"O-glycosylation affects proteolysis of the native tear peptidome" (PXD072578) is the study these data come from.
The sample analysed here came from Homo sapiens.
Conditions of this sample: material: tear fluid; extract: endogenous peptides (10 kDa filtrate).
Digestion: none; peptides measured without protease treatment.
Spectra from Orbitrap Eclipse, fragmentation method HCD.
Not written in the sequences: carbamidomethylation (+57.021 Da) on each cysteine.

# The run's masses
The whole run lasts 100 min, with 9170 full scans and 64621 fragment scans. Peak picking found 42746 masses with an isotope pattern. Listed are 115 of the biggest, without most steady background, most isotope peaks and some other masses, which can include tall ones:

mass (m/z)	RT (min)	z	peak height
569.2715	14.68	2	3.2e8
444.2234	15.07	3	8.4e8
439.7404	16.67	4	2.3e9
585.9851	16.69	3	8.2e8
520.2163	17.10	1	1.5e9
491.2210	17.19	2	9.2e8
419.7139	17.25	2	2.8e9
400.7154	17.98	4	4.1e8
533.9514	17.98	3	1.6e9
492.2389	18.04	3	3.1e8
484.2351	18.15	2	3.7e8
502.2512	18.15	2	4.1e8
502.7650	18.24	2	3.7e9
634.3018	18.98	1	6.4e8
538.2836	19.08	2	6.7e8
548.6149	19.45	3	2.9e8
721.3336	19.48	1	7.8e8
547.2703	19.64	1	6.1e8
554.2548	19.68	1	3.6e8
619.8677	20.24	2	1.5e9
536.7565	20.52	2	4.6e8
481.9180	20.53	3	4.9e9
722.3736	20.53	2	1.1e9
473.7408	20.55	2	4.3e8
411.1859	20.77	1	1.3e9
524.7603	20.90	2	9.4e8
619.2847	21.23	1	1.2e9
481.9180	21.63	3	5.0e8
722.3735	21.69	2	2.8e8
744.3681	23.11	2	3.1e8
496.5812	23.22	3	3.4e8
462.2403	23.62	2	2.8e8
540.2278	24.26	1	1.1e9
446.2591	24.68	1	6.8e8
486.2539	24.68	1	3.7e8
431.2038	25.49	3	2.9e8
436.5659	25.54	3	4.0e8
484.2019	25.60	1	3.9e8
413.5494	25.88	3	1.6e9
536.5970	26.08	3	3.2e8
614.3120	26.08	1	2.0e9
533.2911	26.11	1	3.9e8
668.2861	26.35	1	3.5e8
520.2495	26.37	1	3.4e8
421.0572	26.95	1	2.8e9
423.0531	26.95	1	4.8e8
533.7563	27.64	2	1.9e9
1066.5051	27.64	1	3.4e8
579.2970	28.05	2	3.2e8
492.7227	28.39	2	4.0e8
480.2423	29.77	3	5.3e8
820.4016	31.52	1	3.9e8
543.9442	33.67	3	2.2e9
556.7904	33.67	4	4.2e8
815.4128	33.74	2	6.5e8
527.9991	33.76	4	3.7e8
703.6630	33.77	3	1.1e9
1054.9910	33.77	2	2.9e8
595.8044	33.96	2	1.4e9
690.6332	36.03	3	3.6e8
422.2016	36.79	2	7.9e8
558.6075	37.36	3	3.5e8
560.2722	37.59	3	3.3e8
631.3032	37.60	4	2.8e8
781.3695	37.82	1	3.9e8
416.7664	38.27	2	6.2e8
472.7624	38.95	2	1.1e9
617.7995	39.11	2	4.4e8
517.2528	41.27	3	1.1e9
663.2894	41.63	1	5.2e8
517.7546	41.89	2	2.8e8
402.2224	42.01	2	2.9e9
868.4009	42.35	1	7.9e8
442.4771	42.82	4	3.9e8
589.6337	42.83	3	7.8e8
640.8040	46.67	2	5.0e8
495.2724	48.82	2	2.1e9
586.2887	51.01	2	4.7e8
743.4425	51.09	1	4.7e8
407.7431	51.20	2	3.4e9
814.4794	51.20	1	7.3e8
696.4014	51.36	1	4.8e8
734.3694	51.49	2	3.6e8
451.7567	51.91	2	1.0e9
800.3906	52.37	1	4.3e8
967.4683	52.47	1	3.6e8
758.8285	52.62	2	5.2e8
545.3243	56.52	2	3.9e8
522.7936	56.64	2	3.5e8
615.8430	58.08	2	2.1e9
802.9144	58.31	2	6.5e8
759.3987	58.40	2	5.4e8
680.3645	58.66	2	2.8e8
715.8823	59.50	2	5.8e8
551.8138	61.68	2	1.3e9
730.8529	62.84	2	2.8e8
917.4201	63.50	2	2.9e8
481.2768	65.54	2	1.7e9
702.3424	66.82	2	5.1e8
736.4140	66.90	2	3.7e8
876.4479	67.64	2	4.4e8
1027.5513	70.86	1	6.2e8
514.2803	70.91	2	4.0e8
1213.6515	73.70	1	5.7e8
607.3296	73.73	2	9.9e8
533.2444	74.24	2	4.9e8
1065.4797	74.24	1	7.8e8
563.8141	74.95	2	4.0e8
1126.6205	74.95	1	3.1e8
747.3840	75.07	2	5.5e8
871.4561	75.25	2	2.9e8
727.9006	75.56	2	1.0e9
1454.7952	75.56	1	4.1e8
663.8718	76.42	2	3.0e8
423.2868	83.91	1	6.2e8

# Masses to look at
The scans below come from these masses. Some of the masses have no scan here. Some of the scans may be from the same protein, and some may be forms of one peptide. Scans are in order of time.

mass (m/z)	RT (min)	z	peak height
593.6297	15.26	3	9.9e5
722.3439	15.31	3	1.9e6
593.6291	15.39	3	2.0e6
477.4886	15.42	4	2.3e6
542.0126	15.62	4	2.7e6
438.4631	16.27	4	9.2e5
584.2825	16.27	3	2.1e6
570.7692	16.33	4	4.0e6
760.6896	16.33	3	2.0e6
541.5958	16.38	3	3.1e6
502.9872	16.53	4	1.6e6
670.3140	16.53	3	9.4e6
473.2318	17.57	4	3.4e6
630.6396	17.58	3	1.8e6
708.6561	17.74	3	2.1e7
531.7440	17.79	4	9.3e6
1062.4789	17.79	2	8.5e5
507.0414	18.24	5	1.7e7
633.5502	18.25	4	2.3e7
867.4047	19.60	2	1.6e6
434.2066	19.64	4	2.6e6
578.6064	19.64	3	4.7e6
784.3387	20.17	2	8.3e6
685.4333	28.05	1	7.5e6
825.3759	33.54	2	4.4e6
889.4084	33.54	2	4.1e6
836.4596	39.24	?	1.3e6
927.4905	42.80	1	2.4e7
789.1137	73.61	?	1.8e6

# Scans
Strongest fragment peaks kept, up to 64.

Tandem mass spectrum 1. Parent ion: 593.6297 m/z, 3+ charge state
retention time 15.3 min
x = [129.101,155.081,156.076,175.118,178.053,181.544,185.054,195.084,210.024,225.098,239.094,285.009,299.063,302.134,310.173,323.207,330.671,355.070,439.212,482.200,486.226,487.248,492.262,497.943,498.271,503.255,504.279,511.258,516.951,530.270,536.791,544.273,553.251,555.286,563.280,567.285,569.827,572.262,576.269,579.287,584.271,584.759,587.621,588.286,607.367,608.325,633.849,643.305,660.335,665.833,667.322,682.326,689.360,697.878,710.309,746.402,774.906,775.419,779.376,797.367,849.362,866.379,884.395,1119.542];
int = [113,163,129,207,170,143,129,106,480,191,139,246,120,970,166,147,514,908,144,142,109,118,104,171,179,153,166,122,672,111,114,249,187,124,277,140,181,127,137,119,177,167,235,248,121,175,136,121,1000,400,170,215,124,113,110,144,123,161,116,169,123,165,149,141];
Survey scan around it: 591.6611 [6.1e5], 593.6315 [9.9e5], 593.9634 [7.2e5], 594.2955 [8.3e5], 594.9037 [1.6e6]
Fragment matches: 175.118 = y(1) +R, 563.280 = y(5), 660.335 = y(6) +P, 330.671 = y(6)(2+), 569.827 = y(10)(2+), 633.849 = y(11)(2+) +Q, 697.878 = y(12)(2+) +Q, 746.402 = y(13)(2+) +P, 497.943 = y(13)(3+), 774.906 = y(14)(2+) +G, 555.286 = y(15)(3+) +D, 797.367 = b(7), 1119.542 = b(10) +PPK, 665.833 = b(13)(2+) +PGG, 643.305 = y(6)-NH3, 689.360 = y(12)-NH3(2+), 587.621 = precursor-H2O(3+), 323.207 = internal PPK
ID: DDGPQQRPPKPGGHHR (very high, 99%)
Source protein: Proline-rich protein 4 (PRR4, Q16378)

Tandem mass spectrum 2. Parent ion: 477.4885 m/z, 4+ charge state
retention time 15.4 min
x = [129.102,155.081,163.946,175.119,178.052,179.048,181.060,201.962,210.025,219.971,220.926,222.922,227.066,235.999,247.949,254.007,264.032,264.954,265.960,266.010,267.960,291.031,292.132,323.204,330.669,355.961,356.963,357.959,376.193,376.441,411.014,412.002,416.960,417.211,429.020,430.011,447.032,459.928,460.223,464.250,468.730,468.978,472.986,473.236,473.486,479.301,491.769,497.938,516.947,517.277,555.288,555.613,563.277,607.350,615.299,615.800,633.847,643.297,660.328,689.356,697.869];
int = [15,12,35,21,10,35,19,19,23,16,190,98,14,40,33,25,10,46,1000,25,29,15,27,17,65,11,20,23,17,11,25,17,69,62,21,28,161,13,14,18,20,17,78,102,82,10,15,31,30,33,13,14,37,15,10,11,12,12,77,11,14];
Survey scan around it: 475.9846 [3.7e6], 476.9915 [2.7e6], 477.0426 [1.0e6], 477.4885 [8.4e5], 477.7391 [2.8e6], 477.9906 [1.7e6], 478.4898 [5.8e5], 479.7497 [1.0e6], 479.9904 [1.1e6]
Relative to scan 1, the neutral mass is about 128.06 Da heavier. Shared peaks include scan 1's y(1), y(5), y(6), y(6)(2+), y(11)(2+), y(13)(3+) and y(15)(3+).
Fragment matches: 175.119 = y(1) +R, 563.277 = y(5), 660.328 = y(6) +P, 330.669 = y(6)(2+), 491.769 = y(9)(2+) +PPK, 633.847 = y(11)(2+) +QR, 497.938 = y(13)(3+) +PQ, 516.947 = y(14)(3+) +G, 555.288 = y(15)(3+) +D, 227.066 = b(2)-NH3, 615.299 = b(11)-H2O(2+), 615.800 = b(11)-NH3(2+), 472.986 = precursor-H2O(4+), 473.236 = precursor-NH3(4+), 473.486 = precursor-NH3(4+)+i, 517.277 = y(14)(3+)+i
ID: QDDGPQQRPPKPGGHHR (very high, 99%)
Source protein: Proline-rich protein 4 (PRR4, Q16378)

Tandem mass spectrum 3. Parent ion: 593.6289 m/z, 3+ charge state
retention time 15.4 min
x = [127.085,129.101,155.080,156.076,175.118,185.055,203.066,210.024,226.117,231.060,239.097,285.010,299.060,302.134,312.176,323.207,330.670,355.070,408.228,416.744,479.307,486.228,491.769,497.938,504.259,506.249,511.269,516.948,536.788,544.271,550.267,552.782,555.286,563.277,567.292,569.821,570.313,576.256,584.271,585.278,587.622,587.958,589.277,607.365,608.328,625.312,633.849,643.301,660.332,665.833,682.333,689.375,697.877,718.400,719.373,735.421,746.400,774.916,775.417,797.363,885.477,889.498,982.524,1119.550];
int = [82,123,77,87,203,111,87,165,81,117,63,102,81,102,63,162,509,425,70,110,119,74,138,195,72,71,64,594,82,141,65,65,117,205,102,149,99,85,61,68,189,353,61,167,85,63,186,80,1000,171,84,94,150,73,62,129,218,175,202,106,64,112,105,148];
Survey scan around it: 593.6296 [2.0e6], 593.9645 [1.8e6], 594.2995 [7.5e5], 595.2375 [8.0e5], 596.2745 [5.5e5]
Same precursor as scan 1 and at about the same time. Shared peaks include scan 1's y(6)(2+), y(10)(2+), y(11)(2+), y(12)(2+), y(13)(2+), y(13)(3+), y(14)(2+) and y(15)(3+).
Fragment matches: 175.118 = y(1) +R, 312.176 = y(2) +H, 506.249 = y(4) +GH, 563.277 = y(5) +G, 660.332 = y(6) +P, 330.670 = y(6)(2+), 885.477 = y(8) +PK, 982.524 = y(9) +P, 491.769 = y(9)(2+), 569.821 = y(10)(2+) +R, 633.849 = y(11)(2+) +Q, 697.877 = y(12)(2+) +Q, 746.400 = y(13)(2+) +P, 497.938 = y(13)(3+), 774.916 = y(14)(2+) +G, 516.948 = y(14)(3+), 555.286 = y(15)(3+) +D, 231.060 = b(2) +DD, 797.363 = b(7), 1119.550 = b(10) +PPK, 665.833 = b(13)(2+) +PGG, 643.301 = y(6)-NH3, 689.375 = y(12)-NH3(2+), 203.066 = a(2), 587.622 = precursor-H2O(3+), 587.958 = precursor-NH3(3+), 127.085 = internal GP-CO, 155.080 = internal GP, 226.117 = internal PQ, 323.207 = internal PPK, 479.307 = internal RPPK, 775.417 = y(14)(2+)+i
ID: DDGPQQRPPKPGGHHR (very high, 99%)
Source protein: Proline-rich protein 4 (PRR4, Q16378)

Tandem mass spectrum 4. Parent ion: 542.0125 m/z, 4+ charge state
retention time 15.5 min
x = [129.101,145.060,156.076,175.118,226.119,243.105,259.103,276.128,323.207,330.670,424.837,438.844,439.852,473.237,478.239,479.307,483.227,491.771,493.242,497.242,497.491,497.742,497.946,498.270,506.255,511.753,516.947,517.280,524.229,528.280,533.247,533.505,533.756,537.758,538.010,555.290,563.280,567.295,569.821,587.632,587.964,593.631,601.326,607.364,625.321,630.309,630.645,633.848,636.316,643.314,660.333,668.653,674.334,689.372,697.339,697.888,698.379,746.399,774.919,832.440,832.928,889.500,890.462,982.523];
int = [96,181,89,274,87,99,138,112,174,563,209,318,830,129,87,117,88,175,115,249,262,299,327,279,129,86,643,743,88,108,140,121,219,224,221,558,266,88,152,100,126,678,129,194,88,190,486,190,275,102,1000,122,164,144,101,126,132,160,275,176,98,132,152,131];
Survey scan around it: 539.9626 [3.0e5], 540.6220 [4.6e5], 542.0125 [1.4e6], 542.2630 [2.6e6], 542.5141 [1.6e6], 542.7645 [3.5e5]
Compared with scan 2, the neutral mass is about 258.10 Da heavier. Recurring here: scan 2's y(5), y(6), y(6)(2+), y(9)(2+), y(11)(2+), y(13)(3+), y(14)(3+) and y(15)(3+).
Fragment matches: 175.118 = y(1) +R, 506.255 = y(4) +GHH, 563.280 = y(5) +G, 660.333 = y(6) +P, 330.670 = y(6)(2+), 982.523 = y(9) +PPK, 491.771 = y(9)(2+), 569.821 = y(10)(2+) +R, 633.848 = y(11)(2+) +Q, 697.888 = y(12)(2+) +Q, 746.399 = y(13)(2+) +P, 497.946 = y(13)(3+), 774.919 = y(14)(2+) +G, 516.947 = y(14)(3+), 832.440 = y(15)(2+) +D, 555.290 = y(15)(3+), 593.631 = y(16)(3+) +D, 636.316 = y(17)(3+) +Q, 674.334 = y(18)(3+) +N, 145.060 = b(2) +SG, 259.103 = b(3) +N, 643.314 = y(6)-NH3, 689.372 = y(12)-NH3(2+), 537.758 = precursor-NH3(4+), 226.119 = internal PQ, 323.207 = internal PPK, 479.307 = internal RPPK, 517.280 = y(14)(3+)+i, 538.010 = precursor-NH3(4+)+i
ID: SGNQDDGPQQRPPKPGGHHR (very high, 99%)
Source protein: Proline-rich protein 4 (PRR4, Q16378)

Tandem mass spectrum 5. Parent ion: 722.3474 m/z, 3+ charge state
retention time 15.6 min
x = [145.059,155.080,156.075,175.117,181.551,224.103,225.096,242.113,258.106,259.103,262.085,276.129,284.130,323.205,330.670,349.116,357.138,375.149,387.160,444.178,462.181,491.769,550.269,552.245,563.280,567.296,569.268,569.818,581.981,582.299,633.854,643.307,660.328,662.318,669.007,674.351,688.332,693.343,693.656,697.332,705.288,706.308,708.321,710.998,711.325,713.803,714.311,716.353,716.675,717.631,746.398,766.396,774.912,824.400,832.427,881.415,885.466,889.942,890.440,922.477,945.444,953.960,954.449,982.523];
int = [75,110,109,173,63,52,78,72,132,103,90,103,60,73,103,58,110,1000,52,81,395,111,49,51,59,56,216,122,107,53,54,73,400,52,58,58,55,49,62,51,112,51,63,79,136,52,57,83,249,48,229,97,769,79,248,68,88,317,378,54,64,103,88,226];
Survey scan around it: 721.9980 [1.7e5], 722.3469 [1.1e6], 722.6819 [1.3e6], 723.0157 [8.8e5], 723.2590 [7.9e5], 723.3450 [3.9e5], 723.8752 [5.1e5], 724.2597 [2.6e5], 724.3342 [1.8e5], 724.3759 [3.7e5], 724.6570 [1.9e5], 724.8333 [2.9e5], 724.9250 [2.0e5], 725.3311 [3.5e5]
Same neutral mass as scan 4, at another charge and at about the same time. Shared peaks include that scan's y(6)(2+), y(9), y(9)(2+), y(10)(2+), y(11)(2+), y(13)(2+), y(14)(2+) and y(15)(2+).
Fragment matches: 175.117 = y(1) +R, 563.280 = y(5), 660.328 = y(6) +P, 330.670 = y(6)(2+), 885.466 = y(8) +PK, 982.523 = y(9) +P, 491.769 = y(9)(2+), 569.818 = y(10)(2+) +R, 633.854 = y(11)(2+) +Q, 746.398 = y(13)(2+) +PQ, 774.912 = y(14)(2+) +G, 832.427 = y(15)(2+) +D, 889.942 = y(16)(2+) +D, 953.960 = y(17)(2+) +Q, 145.059 = b(2) +SG, 259.103 = b(3) +N, 387.160 = b(4) +Q, 643.307 = y(6)-NH3, 766.396 = y(14)-NH3(2+), 881.415 = y(16)-NH3(2+), 945.444 = y(17)-NH3(2+), 716.353 = precursor-H2O(3+), 716.675 = precursor-NH3(3+), 155.080 = internal GP, 323.205 = internal PPK, 890.440 = y(16)(2+)+i
ID: SGNQDDGPQQRPPKPGGHHR (very high, 99%)
Source protein: Proline-rich protein 4 (PRR4, Q16378)

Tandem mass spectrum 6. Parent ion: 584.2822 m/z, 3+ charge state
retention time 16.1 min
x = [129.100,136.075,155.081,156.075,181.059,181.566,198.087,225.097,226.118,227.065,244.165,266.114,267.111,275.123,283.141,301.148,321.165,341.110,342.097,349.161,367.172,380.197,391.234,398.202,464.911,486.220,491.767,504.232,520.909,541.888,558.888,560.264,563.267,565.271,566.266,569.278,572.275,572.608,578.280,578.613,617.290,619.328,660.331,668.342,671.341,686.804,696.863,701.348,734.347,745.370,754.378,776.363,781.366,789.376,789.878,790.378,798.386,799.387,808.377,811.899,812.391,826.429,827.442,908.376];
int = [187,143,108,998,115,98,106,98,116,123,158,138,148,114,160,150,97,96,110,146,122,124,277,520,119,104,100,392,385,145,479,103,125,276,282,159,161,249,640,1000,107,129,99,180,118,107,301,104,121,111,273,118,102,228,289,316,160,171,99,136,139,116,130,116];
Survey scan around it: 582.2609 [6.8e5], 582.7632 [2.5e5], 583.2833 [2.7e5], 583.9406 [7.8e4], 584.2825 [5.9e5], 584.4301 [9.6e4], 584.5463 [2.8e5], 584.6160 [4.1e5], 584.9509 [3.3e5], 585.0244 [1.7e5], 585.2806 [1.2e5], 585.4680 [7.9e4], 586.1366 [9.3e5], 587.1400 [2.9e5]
Fragment matches: 156.075 = y(1) +H, 504.232 = y(5), 826.429 = y(8) +PPK, 491.767 = y(9)(2+) +R, 668.342 = y(12)(2+) +PQQ, 696.863 = y(13)(2+) +G, 464.911 = y(13)(3+), 754.378 = y(14)(2+) +D, 811.899 = y(15)(2+) +D, 560.264 = b(10)(2+), 701.348 = b(13)(2+) +KPG, 798.386 = b(15)(2+) +GH, 275.123 = y(2)-H2O, 745.370 = y(14)-H2O(2+), 227.065 = b(2)-NH3, 341.110 = b(3)-H2O, 342.097 = b(3)-NH3, 908.376 = b(8)-NH3, 789.376 = b(15)-H2O(2+), 789.878 = b(15)-NH3(2+), 578.280 = precursor-H2O(3+), 578.613 = precursor-NH3(3+), 155.081 = internal GP, 226.118 = internal PQ, 283.141 = internal GPQ, 349.161 = internal PGGH, 790.378 = b(15)-NH3(2+)+i
ID: QDDGPQQRPPKPGGHH (very high, 99%)
Source protein: Proline-rich protein 4 (PRR4, Q16378)

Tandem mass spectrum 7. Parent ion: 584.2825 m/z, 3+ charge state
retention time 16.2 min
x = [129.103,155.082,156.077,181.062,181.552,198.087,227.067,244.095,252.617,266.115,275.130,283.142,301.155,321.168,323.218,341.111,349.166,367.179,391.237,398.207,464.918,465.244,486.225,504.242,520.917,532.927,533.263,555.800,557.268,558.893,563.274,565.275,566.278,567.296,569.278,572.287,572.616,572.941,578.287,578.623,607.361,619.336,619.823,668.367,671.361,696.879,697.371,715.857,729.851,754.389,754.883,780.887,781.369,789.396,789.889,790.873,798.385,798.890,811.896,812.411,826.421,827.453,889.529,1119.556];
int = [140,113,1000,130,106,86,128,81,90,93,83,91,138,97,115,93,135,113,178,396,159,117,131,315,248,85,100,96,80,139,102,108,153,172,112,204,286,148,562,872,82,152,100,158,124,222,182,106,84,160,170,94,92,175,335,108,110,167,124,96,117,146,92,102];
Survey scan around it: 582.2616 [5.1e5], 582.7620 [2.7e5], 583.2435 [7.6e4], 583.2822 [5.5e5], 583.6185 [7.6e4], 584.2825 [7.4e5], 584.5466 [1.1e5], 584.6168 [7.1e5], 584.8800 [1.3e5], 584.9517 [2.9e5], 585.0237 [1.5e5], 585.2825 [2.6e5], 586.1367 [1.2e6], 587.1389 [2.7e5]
Same precursor as scan 6 and at about the same time. Shared peaks include that scan's b(15)(2+), y(1), y(8), y(13)(2+), y(14)(2+) and y(15)(2+).
Fragment matches: 156.077 = y(1) +H, 252.617 = y(5)(2+), 826.421 = y(8) +PPK, 555.800 = y(10)(2+) +QR, 619.823 = y(11)(2+) +Q, 668.367 = y(12)(2+) +P, 696.879 = y(13)(2+) +G, 754.389 = y(14)(2+) +D, 811.896 = y(15)(2+) +D, 244.095 = b(2) +QD, 729.851 = b(14)(2+), 798.385 = b(15)(2+) +H, 227.067 = b(2)-NH3, 341.111 = b(3)-H2O, 789.396 = b(15)-H2O(2+), 789.889 = b(15)-NH3(2+), 578.287 = precursor-H2O(3+), 283.142 = internal GPQ, 578.623 = precursor-H2O(3+)+i, 798.890 = b(15)(2+)+i
ID: QDDGPQQRPPKPGGHH (very high, 99%)
Source protein: Proline-rich protein 4 (PRR4, Q16378)

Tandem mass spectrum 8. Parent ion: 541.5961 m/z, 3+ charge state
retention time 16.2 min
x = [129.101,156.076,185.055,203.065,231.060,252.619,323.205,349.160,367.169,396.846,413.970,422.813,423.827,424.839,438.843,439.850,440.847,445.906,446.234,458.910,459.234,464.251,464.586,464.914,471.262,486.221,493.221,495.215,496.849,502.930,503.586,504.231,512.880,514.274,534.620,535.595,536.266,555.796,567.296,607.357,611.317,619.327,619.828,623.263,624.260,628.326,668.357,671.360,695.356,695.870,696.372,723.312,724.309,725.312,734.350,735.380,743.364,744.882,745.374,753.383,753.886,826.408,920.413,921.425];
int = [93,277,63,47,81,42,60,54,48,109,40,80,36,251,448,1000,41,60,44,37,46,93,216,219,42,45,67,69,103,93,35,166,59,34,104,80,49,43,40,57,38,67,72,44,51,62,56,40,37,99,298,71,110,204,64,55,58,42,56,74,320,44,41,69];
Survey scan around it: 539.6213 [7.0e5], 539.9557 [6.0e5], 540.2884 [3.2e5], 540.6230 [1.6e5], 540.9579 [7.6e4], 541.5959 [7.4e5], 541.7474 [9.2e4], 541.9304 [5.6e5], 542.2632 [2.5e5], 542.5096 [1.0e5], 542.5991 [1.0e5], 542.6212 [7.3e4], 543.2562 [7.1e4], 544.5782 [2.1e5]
Compared with scan 6, the neutral mass is about 128.06 Da lighter. Shared peaks include that scan's y(1), y(5), y(12)(2+) and y(13)(3+). Moved by the same mass, divided by the ion's charge: scan 6's b(15)(2+) to 734.350 (b(14)(2+) here).
Fragment matches: 156.076 = y(1) +H, 504.231 = y(5), 252.619 = y(5)(2+), 555.796 = y(10)(2+), 619.828 = y(11)(2+) +Q, 668.357 = y(12)(2+) +P, 445.906 = y(12)(3+), 464.914 = y(13)(3+) +G, 231.060 = b(2) +DD, 734.350 = b(14)(2+), 611.317 = y(11)-NH3(2+), 745.374 = y(14)-H2O(2+), 203.065 = a(2), 535.595 = precursor-H2O(3+)
ID: DDGPQQRPPKPGGHH (high, 90%)
Source protein: Proline-rich protein 4 (PRR4, Q16378)

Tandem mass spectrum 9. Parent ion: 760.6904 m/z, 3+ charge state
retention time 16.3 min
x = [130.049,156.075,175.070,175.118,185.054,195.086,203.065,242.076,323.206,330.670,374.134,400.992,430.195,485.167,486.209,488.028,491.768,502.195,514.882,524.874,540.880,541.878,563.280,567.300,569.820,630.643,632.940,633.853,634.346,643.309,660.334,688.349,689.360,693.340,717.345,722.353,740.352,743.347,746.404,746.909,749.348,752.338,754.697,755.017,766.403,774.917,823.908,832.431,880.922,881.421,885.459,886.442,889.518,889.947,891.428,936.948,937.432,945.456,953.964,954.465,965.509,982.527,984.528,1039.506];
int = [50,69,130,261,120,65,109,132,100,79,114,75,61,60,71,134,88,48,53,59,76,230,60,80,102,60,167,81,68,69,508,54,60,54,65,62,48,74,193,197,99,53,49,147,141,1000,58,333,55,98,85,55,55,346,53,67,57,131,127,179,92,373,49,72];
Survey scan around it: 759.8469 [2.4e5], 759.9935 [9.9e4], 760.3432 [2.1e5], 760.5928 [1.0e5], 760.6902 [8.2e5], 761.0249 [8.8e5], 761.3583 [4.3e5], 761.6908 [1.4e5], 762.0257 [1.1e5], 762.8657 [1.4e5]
Relative to scan 4, this peptide measures about 115.03 Da heavier. Shared peaks include scan 4's y(6)(2+), y(9), y(9)(2+), y(10)(2+), y(11)(2+), y(13)(2+), y(14)(2+) and y(15)(2+). Shifted by that mass: that scan's b(3) to 374.134 (b(4) here).
Fragment matches: 175.118 = y(1) +R, 563.280 = y(5), 660.334 = y(6) +P, 330.670 = y(6)(2+), 982.527 = y(9) +PPK, 491.768 = y(9)(2+), 569.820 = y(10)(2+) +R, 633.853 = y(11)(2+) +Q, 746.404 = y(13)(2+) +PQ, 774.917 = y(14)(2+) +G, 832.431 = y(15)(2+) +D, 889.947 = y(16)(2+) +D, 953.964 = y(17)(2+) +Q, 1039.506 = y(19)(2+) +GN, 693.340 = y(19)(3+), 722.353 = y(20)(3+) +S, 203.065 = b(2) +DS, 374.134 = b(4) +GN, 502.195 = b(5) +Q, 643.309 = y(6)-NH3, 965.509 = y(9)-NH3, 689.360 = y(12)-NH3(2+), 766.403 = y(14)-NH3(2+), 823.908 = y(15)-NH3(2+), 880.922 = y(16)-H2O(2+), 881.421 = y(16)-NH3(2+), 945.456 = y(17)-NH3(2+), 185.054 = b(2)-H2O, 242.076 = b(3)-H2O, 485.167 = b(5)-NH3, 175.070 = a(2), 754.697 = precursor-H2O(3+), 755.017 = precursor-NH3(3+), 195.086 = internal GH, 323.206 = internal PPK, 746.909 = y(13)(2+)+i, 954.465 = y(17)(2+)+i
ID: DSGNQDDGPQQRPPKPGGHHR (very high, 99%)
Source protein: Proline-rich protein 4 (PRR4, Q16378)

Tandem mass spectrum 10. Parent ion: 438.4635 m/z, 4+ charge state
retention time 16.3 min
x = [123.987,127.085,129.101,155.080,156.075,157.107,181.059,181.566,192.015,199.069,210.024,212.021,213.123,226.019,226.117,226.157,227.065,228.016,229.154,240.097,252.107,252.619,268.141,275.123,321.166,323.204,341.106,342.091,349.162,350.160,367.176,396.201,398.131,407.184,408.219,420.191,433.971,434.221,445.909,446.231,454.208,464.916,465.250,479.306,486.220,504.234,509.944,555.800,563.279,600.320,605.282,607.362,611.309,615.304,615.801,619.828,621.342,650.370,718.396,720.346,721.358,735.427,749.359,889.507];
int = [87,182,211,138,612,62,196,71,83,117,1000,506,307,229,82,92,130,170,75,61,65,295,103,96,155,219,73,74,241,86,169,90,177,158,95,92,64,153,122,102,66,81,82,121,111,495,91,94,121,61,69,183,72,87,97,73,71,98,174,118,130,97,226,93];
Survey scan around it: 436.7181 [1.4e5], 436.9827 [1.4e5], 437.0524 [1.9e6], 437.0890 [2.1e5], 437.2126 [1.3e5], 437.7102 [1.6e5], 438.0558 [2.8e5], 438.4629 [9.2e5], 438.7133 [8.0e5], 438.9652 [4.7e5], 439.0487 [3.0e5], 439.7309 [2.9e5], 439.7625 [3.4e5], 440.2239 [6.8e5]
Same neutral mass as scan 6, in a different charge state and at about the same time. Shared peaks include that scan's y(1), y(5) and y(13)(3+).
Fragment matches: 156.075 = y(1) +H, 350.160 = y(3) +GH, 407.184 = y(4) +G, 504.234 = y(5) +P, 252.619 = y(5)(2+), 555.800 = y(10)(2+), 619.828 = y(11)(2+) +Q, 445.909 = y(12)(3+) +P, 464.916 = y(13)(3+) +G, 615.304 = y(6)-NH3, 611.309 = y(11)-NH3(2+), 227.065 = b(2)-NH3, 341.106 = b(3)-H2O, 342.091 = b(3)-NH3, 398.131 = b(4)-H2O, 454.208 = b(8)-H2O(2+), 615.801 = b(11)-NH3(2+), 721.358 = b(14)-NH3(2+), 433.971 = precursor-H2O(4+), 349.162 = internal PGGH, 465.250 = y(13)(3+)+i
ID: QDDGPQQRPPKPGGHH (very high, 99%)
Source protein: Proline-rich protein 4 (PRR4, Q16378)

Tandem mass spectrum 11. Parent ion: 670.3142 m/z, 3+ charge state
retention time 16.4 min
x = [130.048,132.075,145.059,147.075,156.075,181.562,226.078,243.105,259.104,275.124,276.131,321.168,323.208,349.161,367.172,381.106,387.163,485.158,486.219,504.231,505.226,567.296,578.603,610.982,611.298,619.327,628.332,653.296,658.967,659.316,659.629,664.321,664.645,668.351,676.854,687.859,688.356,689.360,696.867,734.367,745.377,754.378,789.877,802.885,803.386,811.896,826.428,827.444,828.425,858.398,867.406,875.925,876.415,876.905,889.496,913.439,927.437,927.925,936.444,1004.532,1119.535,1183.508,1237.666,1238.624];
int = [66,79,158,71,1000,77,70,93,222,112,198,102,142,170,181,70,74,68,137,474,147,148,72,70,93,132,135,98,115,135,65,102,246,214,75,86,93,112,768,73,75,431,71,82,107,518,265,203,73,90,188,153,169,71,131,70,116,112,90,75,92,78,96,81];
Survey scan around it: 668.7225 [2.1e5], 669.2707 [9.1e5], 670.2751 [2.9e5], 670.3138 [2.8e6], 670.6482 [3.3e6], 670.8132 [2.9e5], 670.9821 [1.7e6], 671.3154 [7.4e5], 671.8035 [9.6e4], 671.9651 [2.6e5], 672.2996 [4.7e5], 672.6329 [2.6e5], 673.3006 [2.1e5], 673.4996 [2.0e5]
Compared with scan 5, the neutral mass is about 156.10 Da lighter. Shared peaks include that scan's b(2), b(3) and b(4). Shifted by that mass, divided by the ion's charge: scan 5's y(6) to 504.231 (y(5) here), y(9) to 826.428 (y(8) here), y(13)(2+) to 668.351 (y(12)(2+) here), y(14)(2+) to 696.867 (y(13)(2+) here), y(15)(2+) to 754.378 (y(14)(2+) here).
Fragment matches: 156.075 = y(1) +H, 504.231 = y(5), 826.428 = y(8) +PPK, 668.351 = y(12)(2+), 696.867 = y(13)(2+) +G, 754.378 = y(14)(2+) +D, 811.896 = y(15)(2+) +D, 875.925 = y(16)(2+) +Q, 145.059 = b(2) +SG, 259.104 = b(3) +N, 387.163 = b(4) +Q, 1183.508 = b(11), 927.437 = b(18)(2+), 275.124 = y(2)-H2O, 688.356 = y(13)-NH3(2+), 745.377 = y(14)-H2O(2+), 802.885 = y(15)-H2O(2+), 803.386 = y(15)-NH3(2+), 867.406 = y(16)-NH3(2+), 485.158 = b(5)-NH3, 664.321 = precursor-H2O(3+), 664.645 = precursor-NH3(3+), 323.208 = internal PPK, 349.161 = internal PGGH
ID: SGNQDDGPQQRPPKPGGHH (very high, 99%)
Source protein: Proline-rich protein 4 (PRR4, Q16378)

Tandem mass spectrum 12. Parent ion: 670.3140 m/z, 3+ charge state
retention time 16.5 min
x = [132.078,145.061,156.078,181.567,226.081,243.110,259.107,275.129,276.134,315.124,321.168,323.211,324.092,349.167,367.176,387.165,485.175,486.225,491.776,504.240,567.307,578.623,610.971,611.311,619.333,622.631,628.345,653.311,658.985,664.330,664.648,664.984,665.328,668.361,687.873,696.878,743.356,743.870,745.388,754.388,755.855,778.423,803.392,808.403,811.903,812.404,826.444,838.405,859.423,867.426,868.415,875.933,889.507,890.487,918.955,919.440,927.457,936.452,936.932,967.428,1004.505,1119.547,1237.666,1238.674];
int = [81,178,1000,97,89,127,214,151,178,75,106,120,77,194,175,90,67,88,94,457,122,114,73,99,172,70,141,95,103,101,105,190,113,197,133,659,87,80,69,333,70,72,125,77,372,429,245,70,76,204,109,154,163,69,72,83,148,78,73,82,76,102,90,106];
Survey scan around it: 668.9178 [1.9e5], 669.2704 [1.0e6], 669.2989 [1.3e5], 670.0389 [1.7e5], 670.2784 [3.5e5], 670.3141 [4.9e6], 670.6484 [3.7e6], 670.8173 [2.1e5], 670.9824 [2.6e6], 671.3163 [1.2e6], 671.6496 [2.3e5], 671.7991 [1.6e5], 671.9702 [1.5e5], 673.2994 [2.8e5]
The same precursor as scan 11 and at about the same time. Recurring here: scan 11's y(1), y(5), y(8), y(12)(2+), y(13)(2+), y(14)(2+), y(15)(2+) and y(16)(2+).
Fragment matches: 156.078 = y(1) +H, 504.240 = y(5), 826.444 = y(8) +PPK, 491.776 = y(9)(2+) +R, 1238.674 = y(11) +QQ, 668.361 = y(12)(2+) +P, 696.878 = y(13)(2+) +G, 754.388 = y(14)(2+) +D, 811.903 = y(15)(2+) +D, 875.933 = y(16)(2+) +Q, 145.061 = b(2) +SG, 259.107 = b(3) +N, 387.165 = b(4) +Q, 927.457 = b(18)(2+), 275.129 = y(2)-H2O, 611.311 = y(11)-NH3(2+), 745.388 = y(14)-H2O(2+), 803.392 = y(15)-NH3(2+), 867.426 = y(16)-NH3(2+), 485.175 = b(5)-NH3, 664.330 = precursor-H2O(3+), 664.648 = precursor-NH3(3+), 243.110 = internal NQ, 323.211 = internal PPK, 349.167 = internal PGGH, 664.984 = precursor-NH3(3+)+i, 812.404 = y(15)(2+)+i
ID: SGNQDDGPQQRPPKPGGHH (very high, 99%)
Source protein: Proline-rich protein 4 (PRR4, Q16378)

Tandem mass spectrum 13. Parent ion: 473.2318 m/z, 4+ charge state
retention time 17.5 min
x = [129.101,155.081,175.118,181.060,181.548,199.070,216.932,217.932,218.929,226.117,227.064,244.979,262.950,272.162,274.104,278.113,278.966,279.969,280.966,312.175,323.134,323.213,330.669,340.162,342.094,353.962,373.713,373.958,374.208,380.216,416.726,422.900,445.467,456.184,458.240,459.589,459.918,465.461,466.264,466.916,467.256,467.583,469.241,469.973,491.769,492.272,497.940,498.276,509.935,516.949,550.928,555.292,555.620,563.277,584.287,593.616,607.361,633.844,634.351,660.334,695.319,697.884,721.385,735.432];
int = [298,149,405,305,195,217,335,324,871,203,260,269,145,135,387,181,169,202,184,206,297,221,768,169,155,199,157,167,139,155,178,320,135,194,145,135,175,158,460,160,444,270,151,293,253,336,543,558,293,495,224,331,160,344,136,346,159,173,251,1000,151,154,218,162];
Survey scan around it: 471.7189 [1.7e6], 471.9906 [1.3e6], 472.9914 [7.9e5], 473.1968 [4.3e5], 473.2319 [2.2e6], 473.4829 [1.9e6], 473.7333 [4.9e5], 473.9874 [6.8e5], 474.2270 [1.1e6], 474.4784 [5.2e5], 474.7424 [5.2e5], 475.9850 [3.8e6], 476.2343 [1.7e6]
Compared with scan 2, this peptide measures about 17.03 Da lighter. The peaks in common include scan 2's y(5), y(6), y(6)(2+), y(9)(2+), y(11)(2+), y(13)(3+), y(14)(3+) and y(15)(3+).
Fragment matches: 175.118 = y(1) +R, 312.175 = y(2) +H, 563.277 = y(5) +GGH, 660.334 = y(6) +P, 330.669 = y(6)(2+), 491.769 = y(9)(2+) +PPK, 380.216 = y(10)(3+) +R, 633.844 = y(11)(2+) +Q, 422.900 = y(11)(3+), 697.884 = y(12)(2+) +Q, 497.940 = y(13)(3+) +P, 516.949 = y(14)(3+) +G, 555.292 = y(15)(3+) +D, 227.064 = b(2) +(-17.03)-QD, 342.094 = b(3) +D, 199.070 = a(2), 498.276 = y(13)(3+)+i, 634.351 = y(11)(2+)+i
ID: (-17.03)-QDDGPQQRPPKPGGHHR (very high, 99%)
Source protein: Proline-rich protein 4 (PRR4, Q16378)

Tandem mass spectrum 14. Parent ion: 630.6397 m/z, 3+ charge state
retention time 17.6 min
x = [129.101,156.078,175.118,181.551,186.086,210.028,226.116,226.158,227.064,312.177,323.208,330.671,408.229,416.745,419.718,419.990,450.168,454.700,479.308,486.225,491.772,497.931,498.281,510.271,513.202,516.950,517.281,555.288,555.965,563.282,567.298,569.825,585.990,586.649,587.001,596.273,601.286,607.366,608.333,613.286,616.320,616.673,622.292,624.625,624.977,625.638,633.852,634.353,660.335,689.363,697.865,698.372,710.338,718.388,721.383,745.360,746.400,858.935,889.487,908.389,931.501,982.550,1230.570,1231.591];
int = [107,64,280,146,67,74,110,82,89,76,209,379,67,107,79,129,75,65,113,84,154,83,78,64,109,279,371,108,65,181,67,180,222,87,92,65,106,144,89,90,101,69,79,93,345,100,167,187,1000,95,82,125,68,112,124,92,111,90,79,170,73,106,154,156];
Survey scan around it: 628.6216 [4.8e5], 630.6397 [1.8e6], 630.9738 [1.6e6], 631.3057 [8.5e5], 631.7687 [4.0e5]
Same neutral mass as scan 13, at another charge and at about the same time. Recurring here: that scan's y(2), y(5), y(6), y(6)(2+), y(9)(2+), y(11)(2+), y(14)(3+) and y(15)(3+).
Fragment matches: 175.118 = y(1) +R, 312.177 = y(2) +H, 563.282 = y(5) +GGH, 660.335 = y(6) +P, 330.671 = y(6)(2+), 982.550 = y(9) +PPK, 491.772 = y(9)(2+), 569.825 = y(10)(2+) +R, 633.852 = y(11)(2+) +Q, 697.865 = y(12)(2+) +Q, 746.400 = y(13)(2+) +P, 516.950 = y(14)(3+) +G, 555.288 = y(15)(3+) +D, 227.064 = b(2) +(-17.03)-QD, 908.389 = b(8), 454.700 = b(8)(2+), 1230.570 = b(11) +PPK, 689.363 = y(12)-NH3(2+), 624.977 = precursor-NH3(3+), 323.208 = internal PPK, 479.308 = internal RPPK, 486.225 = internal PGGHH, 517.281 = y(14)(3+)+i, 634.353 = y(11)(2+)+i, 698.372 = y(12)(2+)+i
ID: (-17.03)-QDDGPQQRPPKPGGHHR (very high, 99%)
Source protein: Proline-rich protein 4 (PRR4, Q16378)

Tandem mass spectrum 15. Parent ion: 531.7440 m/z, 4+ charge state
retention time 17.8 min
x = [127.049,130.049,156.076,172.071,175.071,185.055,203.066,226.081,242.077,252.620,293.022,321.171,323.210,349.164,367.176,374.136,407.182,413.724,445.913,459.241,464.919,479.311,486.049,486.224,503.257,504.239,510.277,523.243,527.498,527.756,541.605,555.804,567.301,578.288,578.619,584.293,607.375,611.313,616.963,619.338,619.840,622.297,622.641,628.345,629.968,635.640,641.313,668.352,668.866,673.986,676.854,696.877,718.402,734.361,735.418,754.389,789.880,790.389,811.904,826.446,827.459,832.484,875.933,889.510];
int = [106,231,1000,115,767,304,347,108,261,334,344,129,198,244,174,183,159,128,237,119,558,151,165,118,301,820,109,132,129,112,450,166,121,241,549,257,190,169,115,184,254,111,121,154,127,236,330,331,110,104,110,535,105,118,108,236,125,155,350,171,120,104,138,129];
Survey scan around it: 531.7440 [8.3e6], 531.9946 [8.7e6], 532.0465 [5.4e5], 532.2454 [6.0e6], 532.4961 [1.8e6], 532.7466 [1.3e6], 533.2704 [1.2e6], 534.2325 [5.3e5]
Relative to scan 11, the neutral mass is about 115.03 Da heavier. The peaks in common include that scan's y(1), y(5), y(8), y(12)(2+), y(13)(2+), y(14)(2+), y(15)(2+) and y(16)(2+). Shifted by that mass: that scan's b(3) to 374.136 (b(4) here).
Fragment matches: 156.076 = y(1) +H, 407.182 = y(4) +GGH, 504.239 = y(5) +P, 252.620 = y(5)(2+), 826.446 = y(8) +PPK, 413.724 = y(8)(2+), 555.804 = y(10)(2+) +QR, 619.840 = y(11)(2+) +Q, 668.352 = y(12)(2+) +P, 445.913 = y(12)(3+), 696.877 = y(13)(2+) +G, 464.919 = y(13)(3+), 754.389 = y(14)(2+) +D, 503.257 = y(14)(3+), 811.904 = y(15)(2+) +D, 541.605 = y(15)(3+), 875.933 = y(16)(2+) +Q, 584.293 = y(16)(3+), 622.297 = y(17)(3+) +N, 641.313 = y(18)(3+) +G, 203.066 = b(2) +DS, 374.136 = b(4) +GN, 611.313 = y(11)-NH3(2+), 185.055 = b(2)-H2O, 242.077 = b(3)-H2O, 175.071 = a(2), 527.498 = precursor-NH3(4+), 323.210 = internal PPK, 349.164 = internal PGGH
ID: DSGNQDDGPQQRPPKPGGHH (very high, 99%)
Source protein: Proline-rich protein 4 (PRR4, Q16378)

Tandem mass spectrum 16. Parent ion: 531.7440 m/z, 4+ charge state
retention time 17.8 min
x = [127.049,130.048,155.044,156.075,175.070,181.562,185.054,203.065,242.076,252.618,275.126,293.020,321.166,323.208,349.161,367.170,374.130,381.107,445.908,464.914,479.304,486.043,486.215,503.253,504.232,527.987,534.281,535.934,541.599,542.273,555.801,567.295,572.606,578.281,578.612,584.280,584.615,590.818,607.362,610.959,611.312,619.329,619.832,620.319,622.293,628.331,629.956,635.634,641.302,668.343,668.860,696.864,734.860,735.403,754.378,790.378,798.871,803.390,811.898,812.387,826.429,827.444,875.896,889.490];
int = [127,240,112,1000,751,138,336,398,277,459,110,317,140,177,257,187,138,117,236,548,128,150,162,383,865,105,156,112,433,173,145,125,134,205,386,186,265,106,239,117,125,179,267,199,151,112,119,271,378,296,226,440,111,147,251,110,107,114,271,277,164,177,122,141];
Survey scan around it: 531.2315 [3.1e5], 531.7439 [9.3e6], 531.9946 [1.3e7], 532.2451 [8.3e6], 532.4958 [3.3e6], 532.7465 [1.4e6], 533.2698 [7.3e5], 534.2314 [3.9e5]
The same precursor as scan 15 and at about the same time. The peaks in common include that scan's y(13)(3+), y(14)(2+), y(14)(3+), y(15)(2+), y(15)(3+), y(16)(3+), y(17)(3+) and y(18)(3+).
Fragment matches: 156.075 = y(1) +H, 504.232 = y(5), 252.618 = y(5)(2+), 826.429 = y(8) +PPK, 555.801 = y(10)(2+) +QR, 619.832 = y(11)(2+) +Q, 668.343 = y(12)(2+) +P, 445.908 = y(12)(3+), 696.864 = y(13)(2+) +G, 464.914 = y(13)(3+), 754.378 = y(14)(2+) +D, 503.253 = y(14)(3+), 811.898 = y(15)(2+) +D, 541.599 = y(15)(3+), 584.280 = y(16)(3+) +Q, 622.293 = y(17)(3+) +N, 641.302 = y(18)(3+) +G, 203.065 = b(2) +DS, 374.130 = b(4) +GN, 275.126 = y(2)-H2O, 611.312 = y(11)-NH3(2+), 803.390 = y(15)-NH3(2+), 185.054 = b(2)-H2O, 242.076 = b(3)-H2O, 175.070 = a(2), 323.208 = internal PPK, 349.161 = internal PGGH, 479.304 = internal RPPK, 584.615 = y(16)(3+)+i
ID: DSGNQDDGPQQRPPKPGGHH (very high, 99%)
Source protein: Proline-rich protein 4 (PRR4, Q16378)

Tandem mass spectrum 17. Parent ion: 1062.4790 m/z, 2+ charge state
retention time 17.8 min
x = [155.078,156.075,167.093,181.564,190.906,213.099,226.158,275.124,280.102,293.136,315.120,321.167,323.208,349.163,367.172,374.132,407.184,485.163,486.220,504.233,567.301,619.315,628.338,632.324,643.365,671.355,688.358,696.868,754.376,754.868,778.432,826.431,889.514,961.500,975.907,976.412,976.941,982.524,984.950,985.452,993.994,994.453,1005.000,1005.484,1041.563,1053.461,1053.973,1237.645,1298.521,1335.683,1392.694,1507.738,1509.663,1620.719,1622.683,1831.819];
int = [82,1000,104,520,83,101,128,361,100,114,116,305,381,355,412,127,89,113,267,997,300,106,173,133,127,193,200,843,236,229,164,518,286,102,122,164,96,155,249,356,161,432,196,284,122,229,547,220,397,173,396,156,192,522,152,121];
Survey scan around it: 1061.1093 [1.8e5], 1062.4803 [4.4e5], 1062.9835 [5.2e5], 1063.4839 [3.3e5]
The same neutral mass as scan 15, at another charge and at about the same time. Recurring here: that scan's b(4), y(1), y(4), y(5), y(8), y(13)(2+) and y(14)(2+).
Fragment matches: 156.075 = y(1) +H, 293.136 = y(2) +H, 407.184 = y(4) +GG, 504.233 = y(5) +P, 632.324 = y(6) +K, 826.431 = y(8) +PP, 982.524 = y(9) +R, 1335.683 = y(12) +PQQ, 696.868 = y(13)(2+) +G, 1507.738 = y(14) +D, 754.376 = y(14)(2+), 374.132 = b(4), 1298.521 = b(12), 1620.719 = b(15) +PPK, 1831.819 = b(18) +PGG, 984.950 = b(19)(2+) +H, 275.124 = y(2)-H2O, 688.358 = y(13)-NH3(2+), 485.163 = b(5)-NH3, 1053.461 = precursor-H2O(2+), 1053.973 = precursor-NH3(2+), 323.208 = internal PPK, 349.163 = internal PGGH, 985.452 = b(19)(2+)+i
ID: DSGNQDDGPQQRPPKPGGHH (very high, 99%)
Source protein: Proline-rich protein 4 (PRR4, Q16378)

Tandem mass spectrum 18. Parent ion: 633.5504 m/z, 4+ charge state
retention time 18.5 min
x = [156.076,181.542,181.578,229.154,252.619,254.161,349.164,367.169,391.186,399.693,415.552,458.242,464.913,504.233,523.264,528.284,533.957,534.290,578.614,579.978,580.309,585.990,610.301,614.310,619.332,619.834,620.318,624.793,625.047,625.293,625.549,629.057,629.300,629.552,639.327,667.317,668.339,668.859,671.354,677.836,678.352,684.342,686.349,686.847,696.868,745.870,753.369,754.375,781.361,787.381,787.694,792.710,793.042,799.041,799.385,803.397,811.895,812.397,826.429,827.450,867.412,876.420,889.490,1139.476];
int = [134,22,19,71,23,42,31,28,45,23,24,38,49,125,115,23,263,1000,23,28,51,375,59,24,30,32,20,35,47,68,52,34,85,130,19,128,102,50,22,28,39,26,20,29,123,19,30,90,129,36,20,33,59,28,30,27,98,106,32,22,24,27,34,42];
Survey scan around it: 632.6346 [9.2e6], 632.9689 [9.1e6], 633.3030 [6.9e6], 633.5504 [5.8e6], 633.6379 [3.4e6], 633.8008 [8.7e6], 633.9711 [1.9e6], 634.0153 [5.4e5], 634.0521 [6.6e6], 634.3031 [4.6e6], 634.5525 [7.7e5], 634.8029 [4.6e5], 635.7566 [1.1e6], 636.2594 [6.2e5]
Compared with scan 15, the neutral mass is about 407.23 Da heavier. The peaks in common include scan 15's y(5), y(5)(2+), y(8), y(11)(2+), y(13)(2+), y(13)(3+), y(14)(2+) and y(15)(2+). Shifted by that mass: scan 15's b(2) to 610.301 (b(6) here), b(4) to 781.361 (b(8) here).
Fragment matches: 156.076 = y(1) +H, 504.233 = y(5), 252.619 = y(5)(2+), 826.429 = y(8) +PPK, 619.834 = y(11)(2+) +QQR, 696.868 = y(13)(2+) +GP, 464.913 = y(13)(3+), 754.375 = y(14)(2+) +D, 811.895 = y(15)(2+) +D, 254.161 = b(2) +RP, 523.264 = b(5) +PGD, 610.301 = b(6) +S, 667.317 = b(7) +G, 781.361 = b(8) +N, 391.186 = b(8)(2+), 1139.476 = b(11) +QDD, 792.710 = b(23)(3+), 745.870 = y(14)-NH3(2+), 867.412 = y(16)-NH3(2+), 639.327 = a(7), 753.369 = a(8), 629.057 = precursor-H2O(4+), 629.300 = precursor-NH3(4+), 349.164 = internal PGGH, 629.552 = precursor-NH3(4+)+i, 793.042 = b(23)(3+)+i, 812.397 = y(15)(2+)+i
ID: RPPGDSGNQDDGPQQRPPKPGGHH (very high, 99%)
Source protein: Proline-rich protein 4 (PRR4, Q16378)

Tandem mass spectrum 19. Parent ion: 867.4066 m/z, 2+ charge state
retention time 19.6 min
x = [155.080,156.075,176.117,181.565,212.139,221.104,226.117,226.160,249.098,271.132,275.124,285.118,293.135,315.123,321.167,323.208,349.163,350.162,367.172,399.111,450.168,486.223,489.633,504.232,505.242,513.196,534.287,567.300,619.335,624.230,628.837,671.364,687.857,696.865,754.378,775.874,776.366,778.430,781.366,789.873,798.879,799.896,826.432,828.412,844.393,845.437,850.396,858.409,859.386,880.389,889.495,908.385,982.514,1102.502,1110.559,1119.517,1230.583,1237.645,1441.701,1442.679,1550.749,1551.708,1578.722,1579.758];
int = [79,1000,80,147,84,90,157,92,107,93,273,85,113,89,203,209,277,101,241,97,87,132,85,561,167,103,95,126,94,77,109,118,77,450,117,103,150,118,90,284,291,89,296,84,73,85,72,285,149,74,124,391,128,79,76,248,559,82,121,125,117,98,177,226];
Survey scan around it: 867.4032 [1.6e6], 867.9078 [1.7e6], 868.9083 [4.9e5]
Relative to scan 6, the neutral mass is about 17.03 Da lighter. The peaks in common include scan 6's y(1), y(5), y(8), y(13)(2+) and y(14)(2+). Shifted by that mass, divided by the ion's charge: scan 6's b(15)(2+) to 789.873.
Fragment matches: 156.075 = y(1) +H, 293.135 = y(2) +H, 350.162 = y(3) +G, 504.232 = y(5) +PG, 826.432 = y(8) +PPK, 982.514 = y(9) +R, 696.865 = y(13)(2+), 754.378 = y(14)(2+) +D, 399.111 = b(4), 624.230 = b(6) +PQ, 908.385 = b(8) +QR, 1102.502 = b(10) +PP, 1230.583 = b(11) +K, 1441.701 = b(14) +PGG, 1578.722 = b(15) +H, 789.873 = b(15)(2+), 275.124 = y(2)-H2O, 781.366 = b(15)-NH3(2+), 880.389 = a(8), 1550.749 = a(15), 858.409 = precursor-H2O(2+), 155.080 = internal GP, 226.117 = internal PQ, 323.208 = internal PPK, 349.163 = internal PGGH
ID: (-17.03)-QDDGPQQRPPKPGGHH (very high, 99%)
Source protein: Proline-rich protein 4 (PRR4, Q16378)

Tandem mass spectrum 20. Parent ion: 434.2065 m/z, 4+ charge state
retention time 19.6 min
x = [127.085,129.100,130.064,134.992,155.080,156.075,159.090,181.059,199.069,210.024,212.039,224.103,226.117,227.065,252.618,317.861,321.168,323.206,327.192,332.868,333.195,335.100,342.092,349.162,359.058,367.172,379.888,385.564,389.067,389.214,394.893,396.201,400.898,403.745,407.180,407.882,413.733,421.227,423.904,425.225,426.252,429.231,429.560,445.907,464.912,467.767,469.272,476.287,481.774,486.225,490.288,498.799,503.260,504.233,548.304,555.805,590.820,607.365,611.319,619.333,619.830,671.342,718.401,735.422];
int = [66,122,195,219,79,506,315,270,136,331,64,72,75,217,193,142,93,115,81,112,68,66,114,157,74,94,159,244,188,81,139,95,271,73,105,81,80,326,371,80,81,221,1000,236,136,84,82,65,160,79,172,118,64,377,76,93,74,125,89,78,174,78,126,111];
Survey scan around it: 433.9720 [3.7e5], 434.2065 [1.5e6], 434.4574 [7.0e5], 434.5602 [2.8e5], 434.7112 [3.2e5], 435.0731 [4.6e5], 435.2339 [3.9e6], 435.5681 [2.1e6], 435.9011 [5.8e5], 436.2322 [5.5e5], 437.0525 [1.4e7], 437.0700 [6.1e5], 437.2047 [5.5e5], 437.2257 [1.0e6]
Against scan 6, the neutral mass is about 17.03 Da lighter. The peaks in common include scan 6's y(1), y(5) and y(13)(3+).
Fragment matches: 156.075 = y(1) +H, 407.180 = y(4) +GGH, 504.233 = y(5) +P, 252.618 = y(5)(2+), 555.805 = y(10)(2+), 619.830 = y(11)(2+) +Q, 445.907 = y(12)(3+) +P, 464.912 = y(13)(3+) +G, 503.260 = y(14)(3+) +D, 227.065 = b(2) +(-17.03)-QD, 342.092 = b(3) +D, 611.319 = y(11)-NH3(2+), 199.069 = a(2), 323.206 = internal PPK, 349.162 = internal PGGH
ID: (-17.03)-QDDGPQQRPPKPGGHH (very high, 99%)
Source protein: Proline-rich protein 4 (PRR4, Q16378)

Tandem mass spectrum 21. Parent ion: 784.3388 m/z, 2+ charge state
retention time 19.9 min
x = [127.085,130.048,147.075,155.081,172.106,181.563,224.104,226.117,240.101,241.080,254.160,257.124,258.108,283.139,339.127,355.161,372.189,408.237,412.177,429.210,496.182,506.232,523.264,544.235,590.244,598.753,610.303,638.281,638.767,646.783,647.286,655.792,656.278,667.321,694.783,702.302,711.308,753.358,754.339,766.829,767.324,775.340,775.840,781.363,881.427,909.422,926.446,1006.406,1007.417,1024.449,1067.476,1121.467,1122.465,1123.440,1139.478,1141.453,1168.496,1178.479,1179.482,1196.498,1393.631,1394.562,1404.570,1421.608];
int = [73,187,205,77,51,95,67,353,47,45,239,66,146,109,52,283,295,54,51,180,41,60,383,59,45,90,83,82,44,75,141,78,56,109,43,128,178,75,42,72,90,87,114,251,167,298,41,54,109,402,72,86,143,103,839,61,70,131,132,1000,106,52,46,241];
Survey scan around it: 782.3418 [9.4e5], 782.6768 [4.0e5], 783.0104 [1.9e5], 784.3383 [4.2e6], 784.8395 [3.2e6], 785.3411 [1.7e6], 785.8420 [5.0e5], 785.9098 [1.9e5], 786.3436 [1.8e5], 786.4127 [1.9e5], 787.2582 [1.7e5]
Relative to scan 18, this peptide measures about 963.51 Da lighter. Recurring here: scan 18's b(2), b(5), b(6), b(7), b(8) and b(11).
Fragment matches: 147.075 = y(1) +Q, 372.189 = y(3) +PQ, 429.210 = y(4) +G, 544.235 = y(5) +D, 254.160 = b(2) +RP, 408.237 = b(4) +PG, 523.264 = b(5) +D, 610.303 = b(6) +S, 667.321 = b(7) +G, 781.363 = b(8) +N, 909.422 = b(9) +Q, 1024.449 = b(10) +D, 1139.478 = b(11) +D, 1196.498 = b(12) +G, 598.753 = b(12)(2+), 647.286 = b(13)(2+) +P, 1421.608 = b(14) +Q, 711.308 = b(14)(2+), 130.048 = y(1)-NH3, 257.124 = y(2)-H2O, 258.108 = y(2)-NH3, 355.161 = y(3)-NH3, 1394.562 = y(14)-NH3, 506.232 = b(5)-NH3, 1007.417 = b(10)-NH3, 1121.467 = b(11)-H2O, 1178.479 = b(12)-H2O, 1179.482 = b(12)-NH3, 590.244 = b(12)-NH3(2+), 638.281 = b(13)-H2O(2+), 638.767 = b(13)-NH3(2+), 1404.570 = b(14)-NH3, 702.302 = b(14)-H2O(2+), 881.427 = a(9), 1168.496 = a(12), 775.340 = precursor-H2O(2+), 155.081 = internal PG, 226.117 = internal PQ, 283.139 = internal GPQ, 775.840 = precursor-H2O(2+)+i
ID: RPPGDSGNQDDGPQQ (very high, 99%)
Source protein: Proline-rich protein 4 (PRR4, Q16378)

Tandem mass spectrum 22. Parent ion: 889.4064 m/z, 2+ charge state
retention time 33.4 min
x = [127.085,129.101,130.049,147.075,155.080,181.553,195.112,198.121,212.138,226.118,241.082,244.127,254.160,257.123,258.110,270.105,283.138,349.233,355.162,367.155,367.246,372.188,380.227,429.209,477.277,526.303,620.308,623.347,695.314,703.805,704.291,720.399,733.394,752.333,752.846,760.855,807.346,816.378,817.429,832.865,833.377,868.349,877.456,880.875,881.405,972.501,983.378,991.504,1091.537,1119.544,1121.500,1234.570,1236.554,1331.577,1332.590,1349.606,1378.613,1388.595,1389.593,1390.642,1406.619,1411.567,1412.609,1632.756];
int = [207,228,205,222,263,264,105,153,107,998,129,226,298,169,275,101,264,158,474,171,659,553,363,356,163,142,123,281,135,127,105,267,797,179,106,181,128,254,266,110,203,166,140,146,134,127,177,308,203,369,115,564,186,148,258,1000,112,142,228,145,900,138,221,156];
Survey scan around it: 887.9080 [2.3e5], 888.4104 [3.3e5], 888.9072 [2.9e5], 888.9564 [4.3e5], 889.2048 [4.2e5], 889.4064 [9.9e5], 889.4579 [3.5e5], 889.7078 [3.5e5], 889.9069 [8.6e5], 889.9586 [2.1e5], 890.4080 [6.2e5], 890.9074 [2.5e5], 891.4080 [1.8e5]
Against scan 21, this peptide measures about 210.14 Da heavier. Shared peaks include scan 21's y(1), y(3) and y(4). Moved by the same mass: scan 21's b(5) to 733.394 (b(7) here), b(7) to 877.456 (b(9) here), b(8) to 991.504 (b(10) here), b(9) to 1119.544 (b(11) here), b(10) to 1234.570 (b(12) here).
Fragment matches: 147.075 = y(1) +Q, 372.188 = y(3) +PQ, 429.209 = y(4) +G, 1411.567 = y(14), 832.865 = y(16)(2+) +PR, 367.246 = b(3) +LPR, 733.394 = b(7), 877.456 = b(9) +SG, 991.504 = b(10) +N, 1119.544 = b(11) +Q, 1234.570 = b(12) +D, 1349.606 = b(13) +D, 1406.619 = b(14) +G, 703.805 = b(14)(2+), 752.333 = b(15)(2+) +P, 816.378 = b(16)(2+) +Q, 130.049 = y(1)-NH3, 257.123 = y(2)-H2O, 258.110 = y(2)-NH3, 355.162 = y(3)-NH3, 349.233 = b(3)-H2O, 1331.577 = b(13)-H2O, 1332.590 = b(13)-NH3, 1388.595 = b(14)-H2O, 1389.593 = b(14)-NH3, 695.314 = b(14)-NH3(2+), 127.085 = internal PG-CO, 155.080 = internal PG, 195.112 = internal PP, 226.118 = internal PQ, 254.160 = internal PR, 283.138 = internal GPQ
ID: LPRPPGDSGNQDDGPQQ (very high, 99%)
Source protein: Proline-rich protein 4 (PRR4, Q16378)

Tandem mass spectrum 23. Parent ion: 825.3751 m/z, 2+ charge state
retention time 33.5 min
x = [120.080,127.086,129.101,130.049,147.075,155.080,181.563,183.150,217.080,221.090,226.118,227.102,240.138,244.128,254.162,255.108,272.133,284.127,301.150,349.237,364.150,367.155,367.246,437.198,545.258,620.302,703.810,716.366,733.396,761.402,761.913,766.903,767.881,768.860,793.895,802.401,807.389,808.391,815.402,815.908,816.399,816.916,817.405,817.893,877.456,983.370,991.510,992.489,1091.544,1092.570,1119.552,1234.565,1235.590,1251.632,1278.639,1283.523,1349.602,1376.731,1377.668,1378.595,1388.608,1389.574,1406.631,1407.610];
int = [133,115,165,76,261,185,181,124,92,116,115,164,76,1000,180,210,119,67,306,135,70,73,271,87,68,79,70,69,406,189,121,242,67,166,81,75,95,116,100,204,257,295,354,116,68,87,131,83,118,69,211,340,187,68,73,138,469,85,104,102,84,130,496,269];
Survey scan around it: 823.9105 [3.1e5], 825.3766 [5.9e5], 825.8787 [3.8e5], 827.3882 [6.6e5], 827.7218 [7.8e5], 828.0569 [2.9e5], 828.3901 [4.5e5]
Against scan 22, this peptide measures about 128.06 Da lighter. Shared peaks include that scan's b(9), b(10), b(11), b(12), b(13), b(14), b(14)(2+) and y(1). Moved by the same mass: that scan's y(3) to 244.128 (y(2) here), y(4) to 301.150 (y(3) here), y(14) to 1283.523 (y(13) here).
Fragment matches: 147.075 = y(1) +Q, 244.128 = y(2) +P, 301.150 = y(3) +G, 1283.523 = y(13), 367.246 = b(3) +LPR, 733.396 = b(7), 877.456 = b(9) +SG, 991.510 = b(10) +N, 1119.552 = b(11) +Q, 1234.565 = b(12) +D, 1349.602 = b(13) +D, 1406.631 = b(14) +G, 703.810 = b(14)(2+), 130.049 = y(1)-NH3, 226.118 = y(2)-H2O, 227.102 = y(2)-NH3, 284.127 = y(3)-NH3, 349.237 = b(3)-H2O, 716.366 = b(7)-NH3, 1388.608 = b(14)-H2O, 183.150 = a(2), 127.086 = internal PG-CO, 155.080 = internal PG, 254.162 = internal PR
ID: LPRPPGDSGNQDDGPQ (very high, 99%)
Source protein: Proline-rich protein 4 (PRR4, Q16378)

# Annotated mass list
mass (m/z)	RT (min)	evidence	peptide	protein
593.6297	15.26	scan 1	DDGPQQRPPKPGGHHR	PRR4
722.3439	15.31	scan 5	SGNQDDGPQQRPPKPGGHHR	PRR4
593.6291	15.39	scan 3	DDGPQQRPPKPGGHHR	PRR4
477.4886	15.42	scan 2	QDDGPQQRPPKPGGHHR	PRR4
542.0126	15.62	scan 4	SGNQDDGPQQRPPKPGGHHR	PRR4
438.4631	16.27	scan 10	QDDGPQQRPPKPGGHH	PRR4
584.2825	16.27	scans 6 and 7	QDDGPQQRPPKPGGHH	PRR4
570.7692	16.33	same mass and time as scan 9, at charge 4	DSGNQDDGPQQRPPKPGGHHR	PRR4
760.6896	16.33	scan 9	DSGNQDDGPQQRPPKPGGHHR	PRR4
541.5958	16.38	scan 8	DDGPQQRPPKPGGHH	PRR4
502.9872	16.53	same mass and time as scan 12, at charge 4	SGNQDDGPQQRPPKPGGHH	PRR4
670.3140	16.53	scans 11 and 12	SGNQDDGPQQRPPKPGGHH	PRR4
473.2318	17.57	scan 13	(-17.03)-QDDGPQQRPPKPGGHHR	PRR4
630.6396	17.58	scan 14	(-17.03)-QDDGPQQRPPKPGGHHR	PRR4
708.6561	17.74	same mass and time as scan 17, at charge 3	DSGNQDDGPQQRPPKPGGHH	PRR4
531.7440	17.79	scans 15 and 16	DSGNQDDGPQQRPPKPGGHH	PRR4
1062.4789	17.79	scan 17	DSGNQDDGPQQRPPKPGGHH	PRR4
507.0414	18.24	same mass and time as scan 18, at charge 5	RPPGDSGNQDDGPQQRPPKPGGHH	PRR4
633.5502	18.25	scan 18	RPPGDSGNQDDGPQQRPPKPGGHH	PRR4
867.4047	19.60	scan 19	(-17.03)-QDDGPQQRPPKPGGHH	PRR4
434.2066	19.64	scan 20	(-17.03)-QDDGPQQRPPKPGGHH	PRR4
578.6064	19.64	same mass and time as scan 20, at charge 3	(-17.03)-QDDGPQQRPPKPGGHH	PRR4
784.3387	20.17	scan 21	RPPGDSGNQDDGPQQ	PRR4
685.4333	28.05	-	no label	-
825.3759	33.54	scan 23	LPRPPGDSGNQDDGPQ	PRR4
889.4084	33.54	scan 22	LPRPPGDSGNQDDGPQQ	PRR4
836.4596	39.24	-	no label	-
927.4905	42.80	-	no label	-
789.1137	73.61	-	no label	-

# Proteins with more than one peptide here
- Scans 1, 2, 3, 4, 5, 6, 7, 8, 9, 10, 11, 12, 13, 14, 15, 16, 17, 18, 19, 20, 21, 22 and 23: 12 peptides of Proline-rich protein 4 (PRR4, Q16378). These scans cover residues 55-81 of its 134 residues.